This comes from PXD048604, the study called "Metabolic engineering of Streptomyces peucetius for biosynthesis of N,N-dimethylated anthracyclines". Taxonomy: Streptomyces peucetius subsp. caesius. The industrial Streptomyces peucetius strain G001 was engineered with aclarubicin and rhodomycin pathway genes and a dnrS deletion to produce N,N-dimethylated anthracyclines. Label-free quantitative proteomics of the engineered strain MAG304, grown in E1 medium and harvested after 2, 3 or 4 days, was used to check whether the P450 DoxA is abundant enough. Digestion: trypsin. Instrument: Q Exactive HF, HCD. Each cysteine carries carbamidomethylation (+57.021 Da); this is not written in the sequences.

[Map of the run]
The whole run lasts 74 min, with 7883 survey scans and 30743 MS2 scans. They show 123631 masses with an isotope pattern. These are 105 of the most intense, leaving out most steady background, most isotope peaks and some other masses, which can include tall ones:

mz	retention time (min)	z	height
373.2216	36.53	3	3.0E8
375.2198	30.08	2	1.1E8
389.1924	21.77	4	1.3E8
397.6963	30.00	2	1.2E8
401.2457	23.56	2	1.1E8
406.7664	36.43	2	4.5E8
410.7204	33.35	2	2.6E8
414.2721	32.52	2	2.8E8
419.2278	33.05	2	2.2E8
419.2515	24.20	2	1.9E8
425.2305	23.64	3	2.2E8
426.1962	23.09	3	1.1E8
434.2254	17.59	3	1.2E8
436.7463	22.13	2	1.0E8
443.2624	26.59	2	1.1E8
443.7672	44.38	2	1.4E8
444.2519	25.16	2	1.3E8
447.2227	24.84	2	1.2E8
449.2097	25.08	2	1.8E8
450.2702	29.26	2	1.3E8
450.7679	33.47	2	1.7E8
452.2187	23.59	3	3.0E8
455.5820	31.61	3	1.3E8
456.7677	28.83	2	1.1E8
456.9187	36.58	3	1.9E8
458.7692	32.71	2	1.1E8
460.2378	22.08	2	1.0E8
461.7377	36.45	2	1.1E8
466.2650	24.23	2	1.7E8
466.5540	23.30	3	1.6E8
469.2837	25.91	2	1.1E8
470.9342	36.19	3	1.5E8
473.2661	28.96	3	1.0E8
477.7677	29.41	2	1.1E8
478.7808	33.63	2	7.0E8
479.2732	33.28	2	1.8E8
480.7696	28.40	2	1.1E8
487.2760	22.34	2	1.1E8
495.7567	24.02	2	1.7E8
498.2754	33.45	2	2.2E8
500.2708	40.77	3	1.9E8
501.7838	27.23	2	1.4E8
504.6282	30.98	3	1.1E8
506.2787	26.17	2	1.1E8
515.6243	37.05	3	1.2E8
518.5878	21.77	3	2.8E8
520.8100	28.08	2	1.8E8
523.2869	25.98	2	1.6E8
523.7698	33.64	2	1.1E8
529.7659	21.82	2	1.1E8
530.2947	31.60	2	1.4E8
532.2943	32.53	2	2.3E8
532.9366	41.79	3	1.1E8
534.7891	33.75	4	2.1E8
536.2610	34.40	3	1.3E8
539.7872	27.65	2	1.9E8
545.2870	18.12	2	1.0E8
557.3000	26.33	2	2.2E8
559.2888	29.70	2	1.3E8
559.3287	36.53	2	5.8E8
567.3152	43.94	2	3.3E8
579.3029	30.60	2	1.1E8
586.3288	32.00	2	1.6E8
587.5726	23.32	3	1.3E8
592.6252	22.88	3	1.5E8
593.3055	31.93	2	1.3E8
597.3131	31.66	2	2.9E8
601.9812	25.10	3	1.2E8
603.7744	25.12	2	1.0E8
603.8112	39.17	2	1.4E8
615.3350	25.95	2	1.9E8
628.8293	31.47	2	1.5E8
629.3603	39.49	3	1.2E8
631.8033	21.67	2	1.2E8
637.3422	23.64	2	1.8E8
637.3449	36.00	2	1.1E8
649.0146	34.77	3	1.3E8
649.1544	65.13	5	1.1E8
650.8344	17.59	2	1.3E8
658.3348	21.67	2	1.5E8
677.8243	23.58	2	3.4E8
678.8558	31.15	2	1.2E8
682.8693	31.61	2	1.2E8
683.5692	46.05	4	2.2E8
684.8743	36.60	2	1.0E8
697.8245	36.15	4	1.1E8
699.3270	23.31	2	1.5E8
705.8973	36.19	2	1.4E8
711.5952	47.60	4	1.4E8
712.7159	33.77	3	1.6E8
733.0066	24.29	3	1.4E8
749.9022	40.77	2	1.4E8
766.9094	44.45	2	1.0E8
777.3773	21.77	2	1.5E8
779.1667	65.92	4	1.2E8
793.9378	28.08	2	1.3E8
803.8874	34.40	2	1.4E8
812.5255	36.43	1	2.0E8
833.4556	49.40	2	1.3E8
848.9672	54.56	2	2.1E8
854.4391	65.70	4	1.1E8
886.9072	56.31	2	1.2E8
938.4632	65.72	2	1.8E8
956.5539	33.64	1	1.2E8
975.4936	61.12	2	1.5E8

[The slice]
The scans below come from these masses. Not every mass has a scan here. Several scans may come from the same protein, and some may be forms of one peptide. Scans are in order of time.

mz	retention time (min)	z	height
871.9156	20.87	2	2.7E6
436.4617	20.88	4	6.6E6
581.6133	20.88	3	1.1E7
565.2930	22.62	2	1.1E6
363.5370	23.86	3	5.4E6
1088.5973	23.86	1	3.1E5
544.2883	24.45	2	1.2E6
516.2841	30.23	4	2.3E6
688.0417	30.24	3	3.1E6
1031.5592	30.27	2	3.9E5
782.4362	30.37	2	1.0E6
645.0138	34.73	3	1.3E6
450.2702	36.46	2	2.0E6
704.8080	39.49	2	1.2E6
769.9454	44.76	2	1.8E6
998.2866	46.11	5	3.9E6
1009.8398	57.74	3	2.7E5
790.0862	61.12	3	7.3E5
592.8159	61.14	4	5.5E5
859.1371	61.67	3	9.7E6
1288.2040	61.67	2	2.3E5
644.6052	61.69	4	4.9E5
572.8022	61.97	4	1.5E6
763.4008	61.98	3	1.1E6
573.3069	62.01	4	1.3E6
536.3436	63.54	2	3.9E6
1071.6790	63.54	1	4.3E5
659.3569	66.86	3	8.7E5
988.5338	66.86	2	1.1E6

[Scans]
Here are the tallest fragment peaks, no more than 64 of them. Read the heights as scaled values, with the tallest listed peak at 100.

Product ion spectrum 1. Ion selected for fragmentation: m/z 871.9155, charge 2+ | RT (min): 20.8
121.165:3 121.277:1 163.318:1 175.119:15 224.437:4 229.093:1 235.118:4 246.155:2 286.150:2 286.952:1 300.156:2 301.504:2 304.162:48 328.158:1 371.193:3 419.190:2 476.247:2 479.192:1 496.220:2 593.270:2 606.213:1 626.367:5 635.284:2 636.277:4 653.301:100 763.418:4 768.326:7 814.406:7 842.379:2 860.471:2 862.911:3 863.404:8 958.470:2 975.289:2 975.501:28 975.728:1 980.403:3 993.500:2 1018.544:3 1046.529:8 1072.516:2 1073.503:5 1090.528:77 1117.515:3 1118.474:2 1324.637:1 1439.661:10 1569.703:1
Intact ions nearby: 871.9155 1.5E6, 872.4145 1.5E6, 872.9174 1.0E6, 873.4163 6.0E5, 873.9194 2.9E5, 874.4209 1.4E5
Ion assignments:
mz,ion
175.12,y1
235.12,int. HP
286.15,y2-H2O
300.16,b3
304.16,y2
371.19,b4
419.19,y3
479.19,int. PHDE
626.37,b6
635.28,y5-H2O
636.28,y5-NH3
653.30,y5
763.42,b7
768.33,y6
814.41,y14²⁺
860.47,b8
862.91,precursor-H2O²⁺
863.40,precursor-NH3²⁺
958.47,b9-NH3
975.50,b9
980.40,y8
1072.52,b10-H2O
1073.50,b10-NH3
1090.53,b10
1324.64,b12
1439.66,b13
Putative peptide: DLAAVRHPDDPHDER [0.99]

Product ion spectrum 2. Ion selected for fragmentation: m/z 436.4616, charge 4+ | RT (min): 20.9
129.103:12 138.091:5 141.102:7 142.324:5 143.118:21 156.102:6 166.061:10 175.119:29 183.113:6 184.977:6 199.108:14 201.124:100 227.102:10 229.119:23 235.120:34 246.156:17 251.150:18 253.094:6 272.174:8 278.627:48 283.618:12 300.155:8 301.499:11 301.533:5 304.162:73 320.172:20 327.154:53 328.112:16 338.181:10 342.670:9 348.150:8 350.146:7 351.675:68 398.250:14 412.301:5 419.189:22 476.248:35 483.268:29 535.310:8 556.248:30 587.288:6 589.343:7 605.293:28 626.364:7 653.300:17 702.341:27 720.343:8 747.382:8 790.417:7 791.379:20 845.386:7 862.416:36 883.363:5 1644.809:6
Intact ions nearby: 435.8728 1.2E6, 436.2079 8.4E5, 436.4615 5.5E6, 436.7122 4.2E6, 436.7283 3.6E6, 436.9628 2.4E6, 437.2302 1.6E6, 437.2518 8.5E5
Same neutral mass as scan 1, at another charge and at about the same time. Recurring here: scan 1's b3, b6, y1, y2, y3 and y5.
Ion assignments:
mz,ion
175.12,y1
201.12,a2
229.12,b2
235.12,int. HP
253.09,int. HD
278.63,y4²⁺
300.16,b3
304.16,y2
327.15,y5²⁺
328.11,int. PDD
350.15,int. HPD
398.25,int. AAVR
419.19,y3
556.25,y4
626.36,b6
653.30,y5
720.34,b13²⁺
883.36,y7
Putative peptide: DLAAVRHPDDPHDER [0.99]

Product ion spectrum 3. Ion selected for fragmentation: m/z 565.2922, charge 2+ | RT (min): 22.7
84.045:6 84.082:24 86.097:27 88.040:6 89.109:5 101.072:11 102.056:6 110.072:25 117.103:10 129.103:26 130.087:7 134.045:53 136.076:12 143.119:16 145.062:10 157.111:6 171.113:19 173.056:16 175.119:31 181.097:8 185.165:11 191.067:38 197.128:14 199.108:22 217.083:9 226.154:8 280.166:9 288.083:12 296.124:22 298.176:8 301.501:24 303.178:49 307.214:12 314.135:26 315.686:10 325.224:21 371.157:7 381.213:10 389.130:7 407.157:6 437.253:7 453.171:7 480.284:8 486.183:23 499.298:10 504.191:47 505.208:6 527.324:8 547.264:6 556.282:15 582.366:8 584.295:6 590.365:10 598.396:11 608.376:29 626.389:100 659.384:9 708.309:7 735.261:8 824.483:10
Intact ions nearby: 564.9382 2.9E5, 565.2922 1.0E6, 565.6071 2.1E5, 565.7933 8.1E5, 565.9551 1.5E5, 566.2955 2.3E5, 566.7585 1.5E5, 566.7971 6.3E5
Ion assignments:
mz,ion
84.08,immonium K-NH3
88.04,immonium D
134.05,y1
171.11,int. PT-CO
173.06,y2-H2O
181.10,int. PT-H2O
191.07,y2
197.13,int. PV
199.11,int. PT
217.08,int. TD
226.15,b2
280.17,int. PVT-H2O
288.08,y3-H2O
296.12,int. PTD-H2O
298.18,int. PVT
307.21,b3-H2O
314.14,int. PTD
325.22,b3
371.16,int. PTDG
389.13,y4-H2O
486.18,y5-H2O
504.19,y5
527.32,b5
556.28,precursor-H2O²⁺
598.40,a6
608.38,b6-H2O
626.39,b6
824.48,b8
Putative peptide: KPVTTVPTDGD [0.99]

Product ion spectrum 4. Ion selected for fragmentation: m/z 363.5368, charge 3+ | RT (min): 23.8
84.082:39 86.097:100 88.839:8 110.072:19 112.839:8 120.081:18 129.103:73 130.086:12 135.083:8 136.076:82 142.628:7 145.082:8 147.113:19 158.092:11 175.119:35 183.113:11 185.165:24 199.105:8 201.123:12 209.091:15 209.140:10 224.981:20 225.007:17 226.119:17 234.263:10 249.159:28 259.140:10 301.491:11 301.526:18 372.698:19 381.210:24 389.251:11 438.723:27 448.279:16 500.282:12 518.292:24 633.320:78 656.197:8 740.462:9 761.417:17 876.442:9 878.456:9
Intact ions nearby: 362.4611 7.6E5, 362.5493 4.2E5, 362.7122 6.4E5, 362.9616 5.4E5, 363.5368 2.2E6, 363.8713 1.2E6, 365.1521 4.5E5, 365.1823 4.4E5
Ion assignments:
mz,ion
84.08,immonium K-NH3
86.10,immonium L/I
158.09,y1-NH3
175.12,y1
185.17,a2
259.14,y2-NH3
372.70,y6-NH3²⁺
381.21,y6²⁺
389.25,y3
438.72,y7²⁺
500.28,y4-H2O
518.29,y4
633.32,y5
761.42,y6
876.44,y7
Putative peptide: VLDKDELTR [0.99]

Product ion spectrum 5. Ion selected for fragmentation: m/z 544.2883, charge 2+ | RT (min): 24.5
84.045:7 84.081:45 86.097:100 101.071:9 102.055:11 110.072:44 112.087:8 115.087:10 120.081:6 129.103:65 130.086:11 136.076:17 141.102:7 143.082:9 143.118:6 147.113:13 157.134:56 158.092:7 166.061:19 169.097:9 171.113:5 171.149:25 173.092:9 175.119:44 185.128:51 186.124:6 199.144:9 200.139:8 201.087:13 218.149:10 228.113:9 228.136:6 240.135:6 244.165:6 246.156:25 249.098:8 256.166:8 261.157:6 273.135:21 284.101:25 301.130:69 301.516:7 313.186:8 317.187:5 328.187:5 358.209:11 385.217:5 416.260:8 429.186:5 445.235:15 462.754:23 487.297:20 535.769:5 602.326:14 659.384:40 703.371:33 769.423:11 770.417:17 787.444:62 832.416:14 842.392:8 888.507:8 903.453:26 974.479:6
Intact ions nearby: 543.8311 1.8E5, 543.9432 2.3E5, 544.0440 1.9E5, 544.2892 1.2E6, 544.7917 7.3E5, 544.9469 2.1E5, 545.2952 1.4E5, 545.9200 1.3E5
Ion assignments:
mz,ion
84.05,immonium E-H2O
86.10,immonium L/I
102.06,immonium E
112.09,immonium R-NH3
157.13,a2
158.09,y1-NH3
175.12,y1
185.13,b2
246.16,y2
256.17,b3
313.19,int. AVAA
416.26,y4
487.30,y5
602.33,y6
703.37,y7
832.42,y8
903.45,y9
974.48,y10
Putative peptide: LAAETDAVAAR [0.90]

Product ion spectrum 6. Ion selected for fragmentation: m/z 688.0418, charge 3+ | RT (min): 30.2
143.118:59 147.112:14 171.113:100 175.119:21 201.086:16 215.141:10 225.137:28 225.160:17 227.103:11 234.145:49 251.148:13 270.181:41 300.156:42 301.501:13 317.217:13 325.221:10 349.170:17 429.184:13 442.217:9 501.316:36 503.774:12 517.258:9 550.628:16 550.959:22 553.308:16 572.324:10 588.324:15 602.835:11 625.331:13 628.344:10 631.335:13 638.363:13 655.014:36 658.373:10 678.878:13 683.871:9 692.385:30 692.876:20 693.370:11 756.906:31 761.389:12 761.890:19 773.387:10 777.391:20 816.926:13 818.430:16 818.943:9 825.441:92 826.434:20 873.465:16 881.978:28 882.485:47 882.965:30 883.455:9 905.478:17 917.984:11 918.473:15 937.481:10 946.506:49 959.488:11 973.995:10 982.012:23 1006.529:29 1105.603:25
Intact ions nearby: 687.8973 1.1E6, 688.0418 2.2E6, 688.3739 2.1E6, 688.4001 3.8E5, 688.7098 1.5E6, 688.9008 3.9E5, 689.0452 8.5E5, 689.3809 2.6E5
Ion assignments:
mz,ion
143.12,a2
147.11,y1
171.11,b2
300.16,b3
517.26,y5
588.32,y15³⁺
631.34,y16³⁺
655.01,y17³⁺
683.87,y12-NH3²⁺
692.39,y12²⁺
756.91,y13²⁺
816.93,y14-NH3²⁺
825.44,y14²⁺
873.47,y15-NH3²⁺
881.98,y15²⁺
882.49,y15²⁺ M+1
937.48,y16-H2O²⁺
946.51,y16²⁺
982.01,y17²⁺
Putative peptide: VAELHEIREQALRGPSEK [0.90]

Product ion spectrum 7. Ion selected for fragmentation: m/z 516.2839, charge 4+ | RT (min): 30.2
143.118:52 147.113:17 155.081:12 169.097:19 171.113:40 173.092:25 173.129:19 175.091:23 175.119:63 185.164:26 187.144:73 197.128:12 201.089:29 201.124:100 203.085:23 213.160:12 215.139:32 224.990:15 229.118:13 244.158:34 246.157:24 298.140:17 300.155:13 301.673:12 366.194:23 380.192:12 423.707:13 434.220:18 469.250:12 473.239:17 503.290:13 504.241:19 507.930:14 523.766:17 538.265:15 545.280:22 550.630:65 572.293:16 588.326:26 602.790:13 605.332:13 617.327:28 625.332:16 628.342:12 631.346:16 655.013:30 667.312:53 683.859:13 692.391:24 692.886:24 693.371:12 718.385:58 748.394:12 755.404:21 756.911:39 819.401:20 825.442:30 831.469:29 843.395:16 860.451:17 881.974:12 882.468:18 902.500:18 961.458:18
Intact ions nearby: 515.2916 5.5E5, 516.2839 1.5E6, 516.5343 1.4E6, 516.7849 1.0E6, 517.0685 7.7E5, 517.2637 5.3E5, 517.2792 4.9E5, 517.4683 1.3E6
The same neutral mass as scan 6, in a different charge state and at about the same time. Shared peaks include that scan's b2, b3, y1, y12²⁺, y13²⁺, y14²⁺, y15³⁺ and y17³⁺.
Ion assignments:
mz,ion
143.12,a2
147.11,y1
171.11,b2
173.09,y3-H2O²⁺
300.16,b3
380.19,int. ELH
550.63,y14³⁺
588.33,y15³⁺
655.01,y17³⁺
692.39,y12²⁺
692.89,y12²⁺ M+1
748.39,y13-NH3²⁺
756.91,y13²⁺
825.44,y14²⁺
Putative peptide: VAELHEIREQALRGPSEK [0.90]

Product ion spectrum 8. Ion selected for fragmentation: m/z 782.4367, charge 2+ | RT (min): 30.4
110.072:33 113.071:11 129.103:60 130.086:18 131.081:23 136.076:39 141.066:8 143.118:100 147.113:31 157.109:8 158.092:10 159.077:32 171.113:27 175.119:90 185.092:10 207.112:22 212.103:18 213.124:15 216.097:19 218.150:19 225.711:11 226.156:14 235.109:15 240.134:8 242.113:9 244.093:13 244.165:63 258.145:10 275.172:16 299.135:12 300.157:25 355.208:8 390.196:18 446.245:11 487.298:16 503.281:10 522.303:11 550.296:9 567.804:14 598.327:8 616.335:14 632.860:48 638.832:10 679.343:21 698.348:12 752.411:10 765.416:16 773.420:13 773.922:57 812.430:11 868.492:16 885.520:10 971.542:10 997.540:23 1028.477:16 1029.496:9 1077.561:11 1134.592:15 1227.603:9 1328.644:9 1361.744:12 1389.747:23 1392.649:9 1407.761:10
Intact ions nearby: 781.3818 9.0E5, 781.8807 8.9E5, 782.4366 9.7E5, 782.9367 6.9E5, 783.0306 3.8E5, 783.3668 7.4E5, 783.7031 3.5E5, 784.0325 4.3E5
Compared with scan 6, this peptide measures about 498.24 Da lighter. Recurring here: that scan's b2 and b3. Shifted by that mass, divided by the ion's charge: scan 6's y15²⁺ to 632.86 (y10²⁺ here).
Ion assignments:
mz,ion
110.07,immonium H
143.12,a2
157.11,y1-H2O
158.09,y1-NH3
171.11,b2
175.12,y1
300.16,b3
487.30,y4
522.30,a5
550.30,b5
567.80,y9-NH3²⁺
598.33,y5-H2O
616.34,y5
632.86,y10²⁺
638.83,b11²⁺
679.34,b6
773.42,precursor-H2O²⁺
773.92,precursor-NH3²⁺
868.49,y7-NH3
885.52,y7
997.54,y8-NH3
1077.56,b9
1134.59,y9-NH3
1361.74,a12
1389.75,b12
Putative peptide: VAELHEIREQALR [0.99]

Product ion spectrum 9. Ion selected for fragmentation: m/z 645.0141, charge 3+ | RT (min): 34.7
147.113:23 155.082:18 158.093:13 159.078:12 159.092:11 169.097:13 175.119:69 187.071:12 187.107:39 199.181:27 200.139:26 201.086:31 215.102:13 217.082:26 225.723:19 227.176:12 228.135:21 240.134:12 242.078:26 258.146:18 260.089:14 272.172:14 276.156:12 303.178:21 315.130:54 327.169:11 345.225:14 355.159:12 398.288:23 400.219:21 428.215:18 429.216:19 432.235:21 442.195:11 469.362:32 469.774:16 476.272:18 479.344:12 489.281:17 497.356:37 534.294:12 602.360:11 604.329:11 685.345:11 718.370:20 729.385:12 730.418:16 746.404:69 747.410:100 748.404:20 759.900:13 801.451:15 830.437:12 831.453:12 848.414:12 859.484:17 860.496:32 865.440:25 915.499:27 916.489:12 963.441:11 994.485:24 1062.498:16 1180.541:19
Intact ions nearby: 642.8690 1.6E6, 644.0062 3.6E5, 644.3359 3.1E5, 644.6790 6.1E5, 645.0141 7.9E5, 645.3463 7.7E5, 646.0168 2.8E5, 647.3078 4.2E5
Ion assignments:
mz,ion
147.11,y1
258.15,y2-H2O
276.16,y2
398.29,b3
442.20,int. PGTGE
469.36,a4
469.77,b9²⁺
476.27,y4
479.34,b4-H2O
497.36,b4
534.29,b10²⁺
604.33,y5
718.37,y6
848.41,y7-NH3
865.44,y7
994.49,y8
1180.54,y10
Putative peptide: RIKVPGTGEEFNQSLEK selected as M+1 [0.99]

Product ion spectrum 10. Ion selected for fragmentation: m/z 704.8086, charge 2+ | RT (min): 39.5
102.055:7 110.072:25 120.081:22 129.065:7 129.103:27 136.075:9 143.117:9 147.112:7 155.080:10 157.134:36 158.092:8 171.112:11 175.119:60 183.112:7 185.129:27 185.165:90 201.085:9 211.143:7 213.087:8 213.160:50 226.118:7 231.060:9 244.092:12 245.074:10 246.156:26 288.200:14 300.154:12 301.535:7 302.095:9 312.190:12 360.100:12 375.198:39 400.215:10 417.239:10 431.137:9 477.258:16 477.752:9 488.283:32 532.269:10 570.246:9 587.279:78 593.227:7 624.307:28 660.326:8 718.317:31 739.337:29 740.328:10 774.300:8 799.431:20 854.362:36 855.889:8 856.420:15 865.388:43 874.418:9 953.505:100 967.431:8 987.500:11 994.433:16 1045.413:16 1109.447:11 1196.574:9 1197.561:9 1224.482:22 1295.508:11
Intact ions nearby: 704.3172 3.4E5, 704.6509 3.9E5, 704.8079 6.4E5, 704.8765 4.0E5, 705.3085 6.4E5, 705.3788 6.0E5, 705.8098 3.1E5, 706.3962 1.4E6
Ion assignments:
mz,ion
102.06,immonium E
120.08,immonium F
157.13,a2
158.09,y1-NH3
175.12,y1
185.13,b2
300.15,b3
302.10,int. ADD
375.20,y3
431.14,int. ADDE
570.25,y5-NH3
587.28,y5
718.32,y6
865.39,y7
994.43,y8
1109.45,y9
1224.48,y10
1295.51,y11
Putative peptide: IADDEFMPDAER [0.99]

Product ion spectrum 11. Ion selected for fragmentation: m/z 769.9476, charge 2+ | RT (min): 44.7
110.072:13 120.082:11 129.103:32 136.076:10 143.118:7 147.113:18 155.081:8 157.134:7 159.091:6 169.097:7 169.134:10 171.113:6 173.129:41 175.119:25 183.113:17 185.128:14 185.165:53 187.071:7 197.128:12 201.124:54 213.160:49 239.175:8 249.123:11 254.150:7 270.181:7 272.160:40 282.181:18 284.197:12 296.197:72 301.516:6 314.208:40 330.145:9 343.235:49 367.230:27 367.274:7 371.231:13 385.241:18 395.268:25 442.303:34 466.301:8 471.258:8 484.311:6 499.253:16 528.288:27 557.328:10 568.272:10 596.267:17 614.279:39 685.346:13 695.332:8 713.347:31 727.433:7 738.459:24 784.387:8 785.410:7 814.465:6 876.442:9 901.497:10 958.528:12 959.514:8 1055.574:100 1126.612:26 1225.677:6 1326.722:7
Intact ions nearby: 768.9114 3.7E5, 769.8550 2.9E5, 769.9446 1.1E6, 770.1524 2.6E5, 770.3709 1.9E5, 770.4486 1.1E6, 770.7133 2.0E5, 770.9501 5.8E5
Ion assignments:
mz,ion
129.10,y1-H2O
143.12,int. VA-CO
147.11,y1
155.08,int. PG
169.10,int. AP
169.13,int. VP-CO
171.11,int. VA
173.13,int. VT-CO
183.11,int. VT-H2O
185.17,a2
197.13,int. VP
201.12,int. VT
213.16,b2
254.15,int. TVA-H2O
272.16,int. TVA
296.20,b3-H2O
314.21,b3
343.24,y3
371.23,int. VTVA
395.27,b4-H2O
442.30,y4
466.30,b5-H2O
471.26,y10-NH3²⁺
484.31,b5
499.25,int. PGSSGI
528.29,y11²⁺
557.33,y5
727.43,y7
814.47,y8
901.50,y9
958.53,y10
1055.57,y11
1126.61,y12
1225.68,y13
1326.72,y14
Putative peptide: LVTVAPGSSGIDVPVK [0.99]

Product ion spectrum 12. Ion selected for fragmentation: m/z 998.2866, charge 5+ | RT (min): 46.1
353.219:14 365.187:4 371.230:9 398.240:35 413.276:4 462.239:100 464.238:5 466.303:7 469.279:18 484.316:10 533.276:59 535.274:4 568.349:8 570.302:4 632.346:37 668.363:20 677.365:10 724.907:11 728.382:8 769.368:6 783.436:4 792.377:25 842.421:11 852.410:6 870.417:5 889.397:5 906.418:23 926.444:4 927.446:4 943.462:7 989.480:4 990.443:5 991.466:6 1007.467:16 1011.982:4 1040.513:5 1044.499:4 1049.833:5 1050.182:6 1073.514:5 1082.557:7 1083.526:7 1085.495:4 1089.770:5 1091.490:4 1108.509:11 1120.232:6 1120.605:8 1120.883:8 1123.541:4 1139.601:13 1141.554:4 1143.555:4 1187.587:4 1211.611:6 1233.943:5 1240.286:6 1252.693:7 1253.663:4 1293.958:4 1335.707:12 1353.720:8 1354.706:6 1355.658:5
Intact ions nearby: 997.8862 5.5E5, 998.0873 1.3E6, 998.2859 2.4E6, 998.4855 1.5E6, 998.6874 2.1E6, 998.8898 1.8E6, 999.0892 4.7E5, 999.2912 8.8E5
Ion assignments: none
Putative peptide: not identified

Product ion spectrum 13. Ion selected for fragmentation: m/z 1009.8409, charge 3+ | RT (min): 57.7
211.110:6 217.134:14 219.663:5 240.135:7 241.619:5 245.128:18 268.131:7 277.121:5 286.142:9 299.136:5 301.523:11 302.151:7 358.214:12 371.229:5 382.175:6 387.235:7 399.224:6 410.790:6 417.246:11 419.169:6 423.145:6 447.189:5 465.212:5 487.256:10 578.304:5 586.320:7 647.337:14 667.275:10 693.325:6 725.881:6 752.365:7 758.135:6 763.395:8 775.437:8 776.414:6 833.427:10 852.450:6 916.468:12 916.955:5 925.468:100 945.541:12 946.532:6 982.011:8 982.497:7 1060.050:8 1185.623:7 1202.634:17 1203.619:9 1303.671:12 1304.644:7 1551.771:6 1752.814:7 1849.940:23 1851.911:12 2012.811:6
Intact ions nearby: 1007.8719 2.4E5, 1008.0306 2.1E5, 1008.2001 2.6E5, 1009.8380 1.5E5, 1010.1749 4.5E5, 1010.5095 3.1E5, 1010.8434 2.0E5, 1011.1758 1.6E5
Ion assignments:
mz,ion
217.13,int. PF-CO
245.13,int. PF
268.13,int. EVG-H2O
286.14,int. EVG
299.14,int. PSGG
302.15,int. GPF
358.21,int. PFI
399.22,int. IEVG
417.25,y4
423.15,b4
465.21,int. YGPF
487.26,int. PFIE
586.32,int. PFIEV
647.34,y6
667.28,b6
725.88,y14²⁺
775.44,y7
776.41,y15²⁺
833.43,y17²⁺
916.47,y19-H2O²⁺
916.96,y19-NH3²⁺
925.47,y19²⁺
945.54,y9
982.01,y20²⁺
1060.05,y22²⁺
1185.62,y12-NH3
1202.63,y12
1303.67,y13
1551.77,y15
1849.94,y19
Putative peptide: SDYGPFIEVGIPSGGTFTGAEGIKTEAQAK [0.90]

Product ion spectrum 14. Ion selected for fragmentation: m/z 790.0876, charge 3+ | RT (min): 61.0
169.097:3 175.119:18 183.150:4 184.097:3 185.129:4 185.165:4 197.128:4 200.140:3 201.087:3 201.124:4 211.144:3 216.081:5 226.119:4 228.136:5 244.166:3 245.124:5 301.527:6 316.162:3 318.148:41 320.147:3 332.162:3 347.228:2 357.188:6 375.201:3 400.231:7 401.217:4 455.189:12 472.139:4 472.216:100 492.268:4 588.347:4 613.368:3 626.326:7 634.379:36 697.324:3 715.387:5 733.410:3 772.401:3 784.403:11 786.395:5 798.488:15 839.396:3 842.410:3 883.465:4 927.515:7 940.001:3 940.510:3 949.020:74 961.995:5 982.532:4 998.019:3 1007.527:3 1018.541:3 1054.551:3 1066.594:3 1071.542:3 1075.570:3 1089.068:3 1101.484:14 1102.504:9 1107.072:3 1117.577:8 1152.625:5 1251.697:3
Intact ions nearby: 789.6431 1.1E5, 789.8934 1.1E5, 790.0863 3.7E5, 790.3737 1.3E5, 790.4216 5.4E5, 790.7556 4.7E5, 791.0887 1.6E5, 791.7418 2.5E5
Ion assignments:
mz,ion
175.12,y1
183.15,int. PL-CO
185.13,int. AL
201.09,int. AE
211.14,int. PL
226.12,int. PQ
245.12,y2-NH3
316.16,y3-NH3
357.19,b3
455.19,b4-NH3
472.22,b4
588.35,y6
634.38,y12²⁺
697.32,b6
784.40,precursor-NH3³⁺
798.49,y8
839.40,b8
927.52,y9
940.00,y18-H2O²⁺
940.51,y18-NH3²⁺
949.02,y18²⁺
962.00,b18²⁺
998.02,y19-NH3²⁺
1018.54,b19²⁺
1066.59,y10-NH3
1089.07,b21-NH3²⁺
1101.48,b10
Putative peptide: RAEDPQAAFDALREPLAALASR [0.99]

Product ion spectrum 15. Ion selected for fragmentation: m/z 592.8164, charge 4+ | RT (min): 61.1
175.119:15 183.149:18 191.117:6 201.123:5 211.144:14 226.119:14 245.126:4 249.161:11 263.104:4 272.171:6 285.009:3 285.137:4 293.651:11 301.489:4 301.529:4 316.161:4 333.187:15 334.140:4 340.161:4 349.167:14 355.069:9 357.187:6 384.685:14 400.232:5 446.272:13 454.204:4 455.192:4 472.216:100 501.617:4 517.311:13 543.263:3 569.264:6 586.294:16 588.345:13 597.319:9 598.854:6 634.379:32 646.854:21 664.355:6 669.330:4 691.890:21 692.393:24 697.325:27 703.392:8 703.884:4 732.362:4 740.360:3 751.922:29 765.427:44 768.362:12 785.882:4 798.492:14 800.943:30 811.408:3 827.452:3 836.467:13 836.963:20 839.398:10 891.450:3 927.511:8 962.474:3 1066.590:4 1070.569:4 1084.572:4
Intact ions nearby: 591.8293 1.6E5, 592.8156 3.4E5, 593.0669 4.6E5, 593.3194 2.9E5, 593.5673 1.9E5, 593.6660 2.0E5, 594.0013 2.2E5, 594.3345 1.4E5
The same neutral mass as scan 14, at another charge and at about the same time. The peaks in common include that scan's b3, b4, b6, b8, y1, y6 and y12²⁺.
Ion assignments:
mz,ion
175.12,y1
183.15,int. PL-CO
211.14,int. PL
226.12,int. PQ
245.13,y2-NH3
263.10,int. FD
285.14,b5²⁺
316.16,y3-NH3
333.19,y3
334.14,int. AFD
340.16,b3-NH3
349.17,b6²⁺
357.19,b3
384.69,b7²⁺
446.27,y4
454.20,b4-H2O
455.19,b4-NH3
472.22,b4
517.31,y5
569.26,b5
588.35,y6
598.85,y11²⁺
634.38,y12²⁺
669.33,a6
691.89,y13²⁺
692.39,y13²⁺ M+1
697.33,b6
765.43,y14²⁺
768.36,b7
785.88,b14²⁺
800.94,y15²⁺
811.41,a8
827.45,y16-H2O²⁺
836.47,y16²⁺
836.96,y16²⁺ M+1
839.40,b8
1066.59,y10-NH3
Putative peptide: RAEDPQAAFDALREPLAALASR [0.99]

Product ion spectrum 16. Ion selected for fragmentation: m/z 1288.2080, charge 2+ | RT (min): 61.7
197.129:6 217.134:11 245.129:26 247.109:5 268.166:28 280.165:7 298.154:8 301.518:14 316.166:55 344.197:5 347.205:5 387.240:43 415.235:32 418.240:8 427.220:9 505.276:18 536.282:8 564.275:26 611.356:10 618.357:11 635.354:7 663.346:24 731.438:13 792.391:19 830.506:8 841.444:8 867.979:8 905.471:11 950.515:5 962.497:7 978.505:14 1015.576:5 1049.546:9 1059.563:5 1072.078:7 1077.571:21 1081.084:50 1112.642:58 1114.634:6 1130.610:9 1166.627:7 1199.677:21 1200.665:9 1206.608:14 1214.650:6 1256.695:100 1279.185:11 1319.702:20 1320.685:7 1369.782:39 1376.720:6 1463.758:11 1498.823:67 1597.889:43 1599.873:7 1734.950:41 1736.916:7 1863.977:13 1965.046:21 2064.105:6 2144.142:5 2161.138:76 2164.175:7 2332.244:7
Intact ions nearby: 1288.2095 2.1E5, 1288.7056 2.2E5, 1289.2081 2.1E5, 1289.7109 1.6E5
Ion assignments:
mz,ion
197.13,int. VP
217.13,a2
245.13,b2
268.17,int. PAV
298.15,b3-H2O
316.17,b3
347.21,y3
387.24,a4
415.24,b4
418.24,y4
427.22,int. PVTE
505.28,y5
564.28,int. PVTEH
611.36,b6
618.36,y6
663.35,int. PVTEHV
731.44,y7
830.51,y8
841.44,b8
867.98,y17²⁺
950.52,a9
978.51,b9
1059.56,b10-H2O
1072.08,y21-H2O²⁺
1077.57,b10
1081.08,y21²⁺
1112.64,y11
1130.61,y22²⁺
1199.68,y12
1206.61,b11
1214.65,y24²⁺
1256.70,y13
1279.19,precursor-H2O²⁺
1319.70,b12
1369.78,y14
1376.72,b13
1463.76,b14
1498.82,y15
1597.89,y16
1734.95,y17
1863.98,y18
1965.05,y19
2064.11,y20
2144.14,y21-NH3
2161.14,y21
Putative peptide: FPAVPVTEHVEIGSPGQVLLSAATR [0.99]

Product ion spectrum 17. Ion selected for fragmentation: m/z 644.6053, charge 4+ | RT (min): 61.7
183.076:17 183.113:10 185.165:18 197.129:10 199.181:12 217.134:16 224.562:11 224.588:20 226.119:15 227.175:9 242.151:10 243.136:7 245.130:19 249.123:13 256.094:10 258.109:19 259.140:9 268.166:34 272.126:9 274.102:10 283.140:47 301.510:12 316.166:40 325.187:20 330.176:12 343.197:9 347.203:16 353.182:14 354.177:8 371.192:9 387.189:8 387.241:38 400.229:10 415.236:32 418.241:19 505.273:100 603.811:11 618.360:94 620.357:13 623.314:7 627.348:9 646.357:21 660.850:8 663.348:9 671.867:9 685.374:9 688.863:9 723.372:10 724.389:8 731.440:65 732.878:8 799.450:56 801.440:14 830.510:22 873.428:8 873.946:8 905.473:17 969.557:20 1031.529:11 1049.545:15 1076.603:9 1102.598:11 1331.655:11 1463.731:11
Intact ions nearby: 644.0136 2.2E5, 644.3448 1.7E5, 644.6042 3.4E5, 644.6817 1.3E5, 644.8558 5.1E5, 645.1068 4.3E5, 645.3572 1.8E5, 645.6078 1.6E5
The same neutral mass as scan 16, in a different charge state and at about the same time. Recurring here: that scan's b3, b4, y3, y4, y5, y6, y7 and y8.
Ion assignments:
mz,ion
197.13,int. VP
199.18,int. LL-CO
217.13,a2
227.18,int. LL
243.14,int. EI
245.13,b2
259.14,y2-NH3
268.17,int. PAV
283.14,int. PGQ
316.17,b3
330.18,y3-NH3
343.20,int. LSAA
347.20,y3
387.19,int. EIGS
387.24,a4
400.23,y4-H2O
415.24,b4
418.24,y4
505.27,y5
603.81,b11²⁺
618.36,y6
663.35,int. PVTEHV
688.86,b13²⁺
723.37,b14-H2O²⁺
731.44,y7
799.45,y16²⁺
830.51,y8
Putative peptide: FPAVPVTEHVEIGSPGQVLLSAATR [0.99]

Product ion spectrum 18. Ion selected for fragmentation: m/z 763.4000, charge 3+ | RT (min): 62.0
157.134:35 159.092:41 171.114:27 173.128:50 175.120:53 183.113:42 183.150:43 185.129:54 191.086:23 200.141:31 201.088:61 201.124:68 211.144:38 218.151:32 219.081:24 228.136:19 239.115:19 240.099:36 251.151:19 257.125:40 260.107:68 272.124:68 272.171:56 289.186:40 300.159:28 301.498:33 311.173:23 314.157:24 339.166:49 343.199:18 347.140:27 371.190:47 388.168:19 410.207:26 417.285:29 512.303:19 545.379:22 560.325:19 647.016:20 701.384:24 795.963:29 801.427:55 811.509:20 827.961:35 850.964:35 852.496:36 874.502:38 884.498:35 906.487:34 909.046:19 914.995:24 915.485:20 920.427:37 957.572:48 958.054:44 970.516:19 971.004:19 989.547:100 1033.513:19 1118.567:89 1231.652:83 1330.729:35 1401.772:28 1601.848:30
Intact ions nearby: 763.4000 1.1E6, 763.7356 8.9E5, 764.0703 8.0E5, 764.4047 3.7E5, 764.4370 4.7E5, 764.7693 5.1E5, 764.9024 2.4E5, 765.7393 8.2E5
Ion assignments:
mz,ion
173.13,a2
183.11,b2-H2O
200.14,y2-H2O
201.12,b2
218.15,y2
272.12,int. AEA
289.19,y3
300.16,int. VAE
314.16,b3-H2O
347.14,int. SMQ
388.17,int. MQQ
417.29,y4
545.38,y5
701.38,y13²⁺
801.43,y15²⁺
850.96,y16²⁺
874.50,y8
906.49,y17-NH3²⁺
915.00,y17²⁺
970.52,y18-NH3²⁺
1118.57,y10
1231.65,y11
1330.73,y12
1401.77,y13
1601.85,y15
Putative peptide: LSMQQVAEAVIEDAEEKKAAK [0.99]

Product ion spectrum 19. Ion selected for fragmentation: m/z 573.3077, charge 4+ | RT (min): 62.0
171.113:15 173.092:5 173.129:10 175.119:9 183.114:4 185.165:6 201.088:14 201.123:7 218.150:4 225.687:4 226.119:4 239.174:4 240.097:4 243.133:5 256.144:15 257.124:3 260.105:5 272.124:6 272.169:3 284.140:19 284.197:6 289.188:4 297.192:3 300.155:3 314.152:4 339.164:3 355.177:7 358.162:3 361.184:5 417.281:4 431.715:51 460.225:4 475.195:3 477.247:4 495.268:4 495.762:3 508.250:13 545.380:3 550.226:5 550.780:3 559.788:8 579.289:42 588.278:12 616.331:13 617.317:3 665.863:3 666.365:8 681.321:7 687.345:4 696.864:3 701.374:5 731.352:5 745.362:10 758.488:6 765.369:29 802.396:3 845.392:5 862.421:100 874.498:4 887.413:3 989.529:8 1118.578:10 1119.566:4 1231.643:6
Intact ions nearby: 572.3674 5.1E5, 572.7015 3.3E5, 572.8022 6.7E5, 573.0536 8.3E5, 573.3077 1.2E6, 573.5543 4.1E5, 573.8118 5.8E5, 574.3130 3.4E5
Ion assignments:
mz,ion
173.13,a2
183.11,b2-H2O
201.12,b2
218.15,y2
272.12,int. AEA
284.20,int. AVI
289.19,y3
300.16,int. VAE
314.15,b3-H2O
358.16,int. IED
417.28,y4
460.23,b4
475.20,int. SMQQ
495.27,y9²⁺
545.38,y5
550.78,y10-H2O²⁺
559.79,y10²⁺
588.28,b5
616.33,y11²⁺
665.86,y12²⁺
666.37,y12²⁺ M+1
687.35,b6
701.37,y13²⁺
874.50,y8
887.41,b8
989.53,y9
1118.58,y10
1231.64,y11
Putative peptide: LSMQQVAEAVIEDAEEKKAAK selected as M+2 [0.90]

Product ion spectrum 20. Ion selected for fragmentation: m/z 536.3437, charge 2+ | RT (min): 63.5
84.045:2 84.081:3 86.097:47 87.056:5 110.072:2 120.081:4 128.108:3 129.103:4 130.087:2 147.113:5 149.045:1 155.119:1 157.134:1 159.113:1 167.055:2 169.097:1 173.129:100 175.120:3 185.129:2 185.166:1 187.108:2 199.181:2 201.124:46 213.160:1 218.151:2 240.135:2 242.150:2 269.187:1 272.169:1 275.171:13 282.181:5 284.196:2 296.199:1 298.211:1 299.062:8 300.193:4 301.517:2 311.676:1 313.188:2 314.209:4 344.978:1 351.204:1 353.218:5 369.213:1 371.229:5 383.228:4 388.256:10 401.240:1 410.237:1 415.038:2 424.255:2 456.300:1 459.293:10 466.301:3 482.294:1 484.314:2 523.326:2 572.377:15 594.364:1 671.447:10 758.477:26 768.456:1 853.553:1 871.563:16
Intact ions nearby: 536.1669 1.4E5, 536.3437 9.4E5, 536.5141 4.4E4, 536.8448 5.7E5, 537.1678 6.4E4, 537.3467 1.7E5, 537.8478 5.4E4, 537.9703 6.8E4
Ion assignments:
mz,ion
84.08,immonium K-NH3
86.10,immonium L/I
129.10,y1-H2O
130.09,y1-NH3
147.11,y1
157.13,int. LA-CO
159.11,int. SV-CO
169.10,int. SV-H2O
173.13,a2
185.13,int. LA
185.17,int. VL-CO
187.11,int. SV
201.12,b2
213.16,int. VL
218.15,y2
242.15,int. ALG
275.17,y3
282.18,int. LSV-H2O
284.20,int. VLA
296.20,b3-H2O
298.21,int. LAL
300.19,int. LSV
313.19,int. ALGA
314.21,b3
371.23,y4-NH3
383.23,b4-H2O
388.26,y4
401.24,b4
459.29,y5
482.29,b5-H2O
484.31,y10-NH3²⁺
572.38,y6
671.45,y7
758.48,y8
853.55,y9-H2O
871.56,y9
Putative peptide: SLLSVLALGAK [0.99]

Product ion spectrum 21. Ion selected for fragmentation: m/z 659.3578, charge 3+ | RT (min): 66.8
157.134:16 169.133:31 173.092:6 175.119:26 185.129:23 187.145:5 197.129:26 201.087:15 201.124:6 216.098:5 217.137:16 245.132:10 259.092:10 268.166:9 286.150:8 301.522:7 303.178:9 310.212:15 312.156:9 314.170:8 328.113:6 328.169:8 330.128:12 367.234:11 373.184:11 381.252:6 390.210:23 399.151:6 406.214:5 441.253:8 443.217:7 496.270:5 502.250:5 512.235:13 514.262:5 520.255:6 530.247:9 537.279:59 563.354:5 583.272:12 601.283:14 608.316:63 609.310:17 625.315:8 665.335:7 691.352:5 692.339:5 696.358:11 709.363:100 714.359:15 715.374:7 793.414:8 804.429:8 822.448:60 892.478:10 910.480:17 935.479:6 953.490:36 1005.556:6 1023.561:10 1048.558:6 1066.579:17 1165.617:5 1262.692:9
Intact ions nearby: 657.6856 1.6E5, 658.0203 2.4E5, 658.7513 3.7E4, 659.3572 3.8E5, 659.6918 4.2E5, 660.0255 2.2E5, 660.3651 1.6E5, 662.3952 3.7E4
Ion assignments:
mz,ion
157.13,a2
169.13,int. PV-CO
173.09,int. TA
175.12,y1
185.13,b2
197.13,int. PV
201.09,int. AE
201.12,int. SI
216.10,int. SQ
217.14,int. LM-CO
245.13,int. LM
259.09,int. EE
268.17,int. APV
286.15,y2-NH3
303.18,y2
310.21,int. PVL
314.17,b3
330.13,int. AEE
373.18,y3-NH3
381.25,int. IAPV
390.21,y3
441.25,int. PVLM
443.22,b4
502.25,a5
512.24,b5-H2O
520.26,y4-NH3
530.25,b5
537.28,y4
608.32,y5
625.32,b6-H2O
691.35,y6-H2O
692.34,y6-NH3
696.36,b7-H2O
709.36,y6
714.36,b7
793.41,b8-H2O
804.43,y7-H2O
822.45,y7
892.48,b9-H2O
910.48,b9
935.48,y8-H2O
953.49,y8
1005.56,b10-H2O
1023.56,b10
1048.56,y9-H2O
1066.58,y9
1262.69,y11
Putative peptide: IAEESIAPVLMLTAFSQR [0.98]

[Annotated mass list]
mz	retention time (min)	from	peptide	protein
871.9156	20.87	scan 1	DLAAVRHPDDPHDER	-
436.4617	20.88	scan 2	DLAAVRHPDDPHDER	-
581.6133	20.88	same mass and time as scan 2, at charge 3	DLAAVRHPDDPHDER	-
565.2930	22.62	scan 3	KPVTTVPTDGD	M28 family metallopeptidase (A0ABY6IKY1)
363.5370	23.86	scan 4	VLDKDELTR	-
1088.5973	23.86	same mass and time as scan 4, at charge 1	VLDKDELTR	-
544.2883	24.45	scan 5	LAAETDAVAAR	-
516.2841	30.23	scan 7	VAELHEIREQALRGPSEK	-
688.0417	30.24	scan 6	VAELHEIREQALRGPSEK	-
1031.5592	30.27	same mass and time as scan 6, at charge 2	VAELHEIREQALRGPSEK	-
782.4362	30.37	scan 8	VAELHEIREQALR	-
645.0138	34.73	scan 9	RIKVPGTGEEFNQSLEK selected as M+1	-
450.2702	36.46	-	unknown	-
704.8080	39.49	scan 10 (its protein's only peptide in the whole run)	IADDEFMPDAER	DNA primase (A0ABY6IDP5) (rests on one peptide)
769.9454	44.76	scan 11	LVTVAPGSSGIDVPVK	-
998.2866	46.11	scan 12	unknown	-
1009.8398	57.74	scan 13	SDYGPFIEVGIPSGGTFTGAEGIKTEAQAK	M28 family metallopeptidase (A0ABY6IKY1)
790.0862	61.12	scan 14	RAEDPQAAFDALREPLAALASR	-
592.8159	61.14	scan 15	RAEDPQAAFDALREPLAALASR	-
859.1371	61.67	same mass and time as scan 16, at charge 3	FPAVPVTEHVEIGSPGQVLLSAATR	-
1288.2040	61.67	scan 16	FPAVPVTEHVEIGSPGQVLLSAATR	-
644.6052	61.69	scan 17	FPAVPVTEHVEIGSPGQVLLSAATR	-
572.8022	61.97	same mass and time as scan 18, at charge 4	LSMQQVAEAVIEDAEEKKAAK	Response regulator (A0ABY6I3J7)
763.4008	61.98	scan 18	LSMQQVAEAVIEDAEEKKAAK	Response regulator (A0ABY6I3J7)
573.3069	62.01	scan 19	LSMQQVAEAVIEDAEEKKAAK selected as M+2	Response regulator (A0ABY6I3J7)
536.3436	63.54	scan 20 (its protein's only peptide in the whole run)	SLLSVLALGAK	Phosphocarrier protein HPr (A0ABY6I063) (rests on one peptide)
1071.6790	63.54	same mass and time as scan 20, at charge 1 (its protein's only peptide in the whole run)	SLLSVLALGAK	Phosphocarrier protein HPr (A0ABY6I063) (rests on one peptide)
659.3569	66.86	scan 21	IAEESIAPVLMLTAFSQR	Response regulator (A0ABY6I3J7)
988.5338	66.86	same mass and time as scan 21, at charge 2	IAEESIAPVLMLTAFSQR	Response regulator (A0ABY6I3J7)

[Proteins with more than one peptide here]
- Scans 3 and 13: 2 peptides of M28 family metallopeptidase (OGH68_17675, A0ABY6IKY1). These scans cover residues 402-431 and 483-493 of its 510 residues.
- Scans 18, 19 and 21: 2 peptides of Response regulator (OGH68_08680, A0ABY6I3J7). These scans cover residues 90-107 and 196-216 of its 221 residues.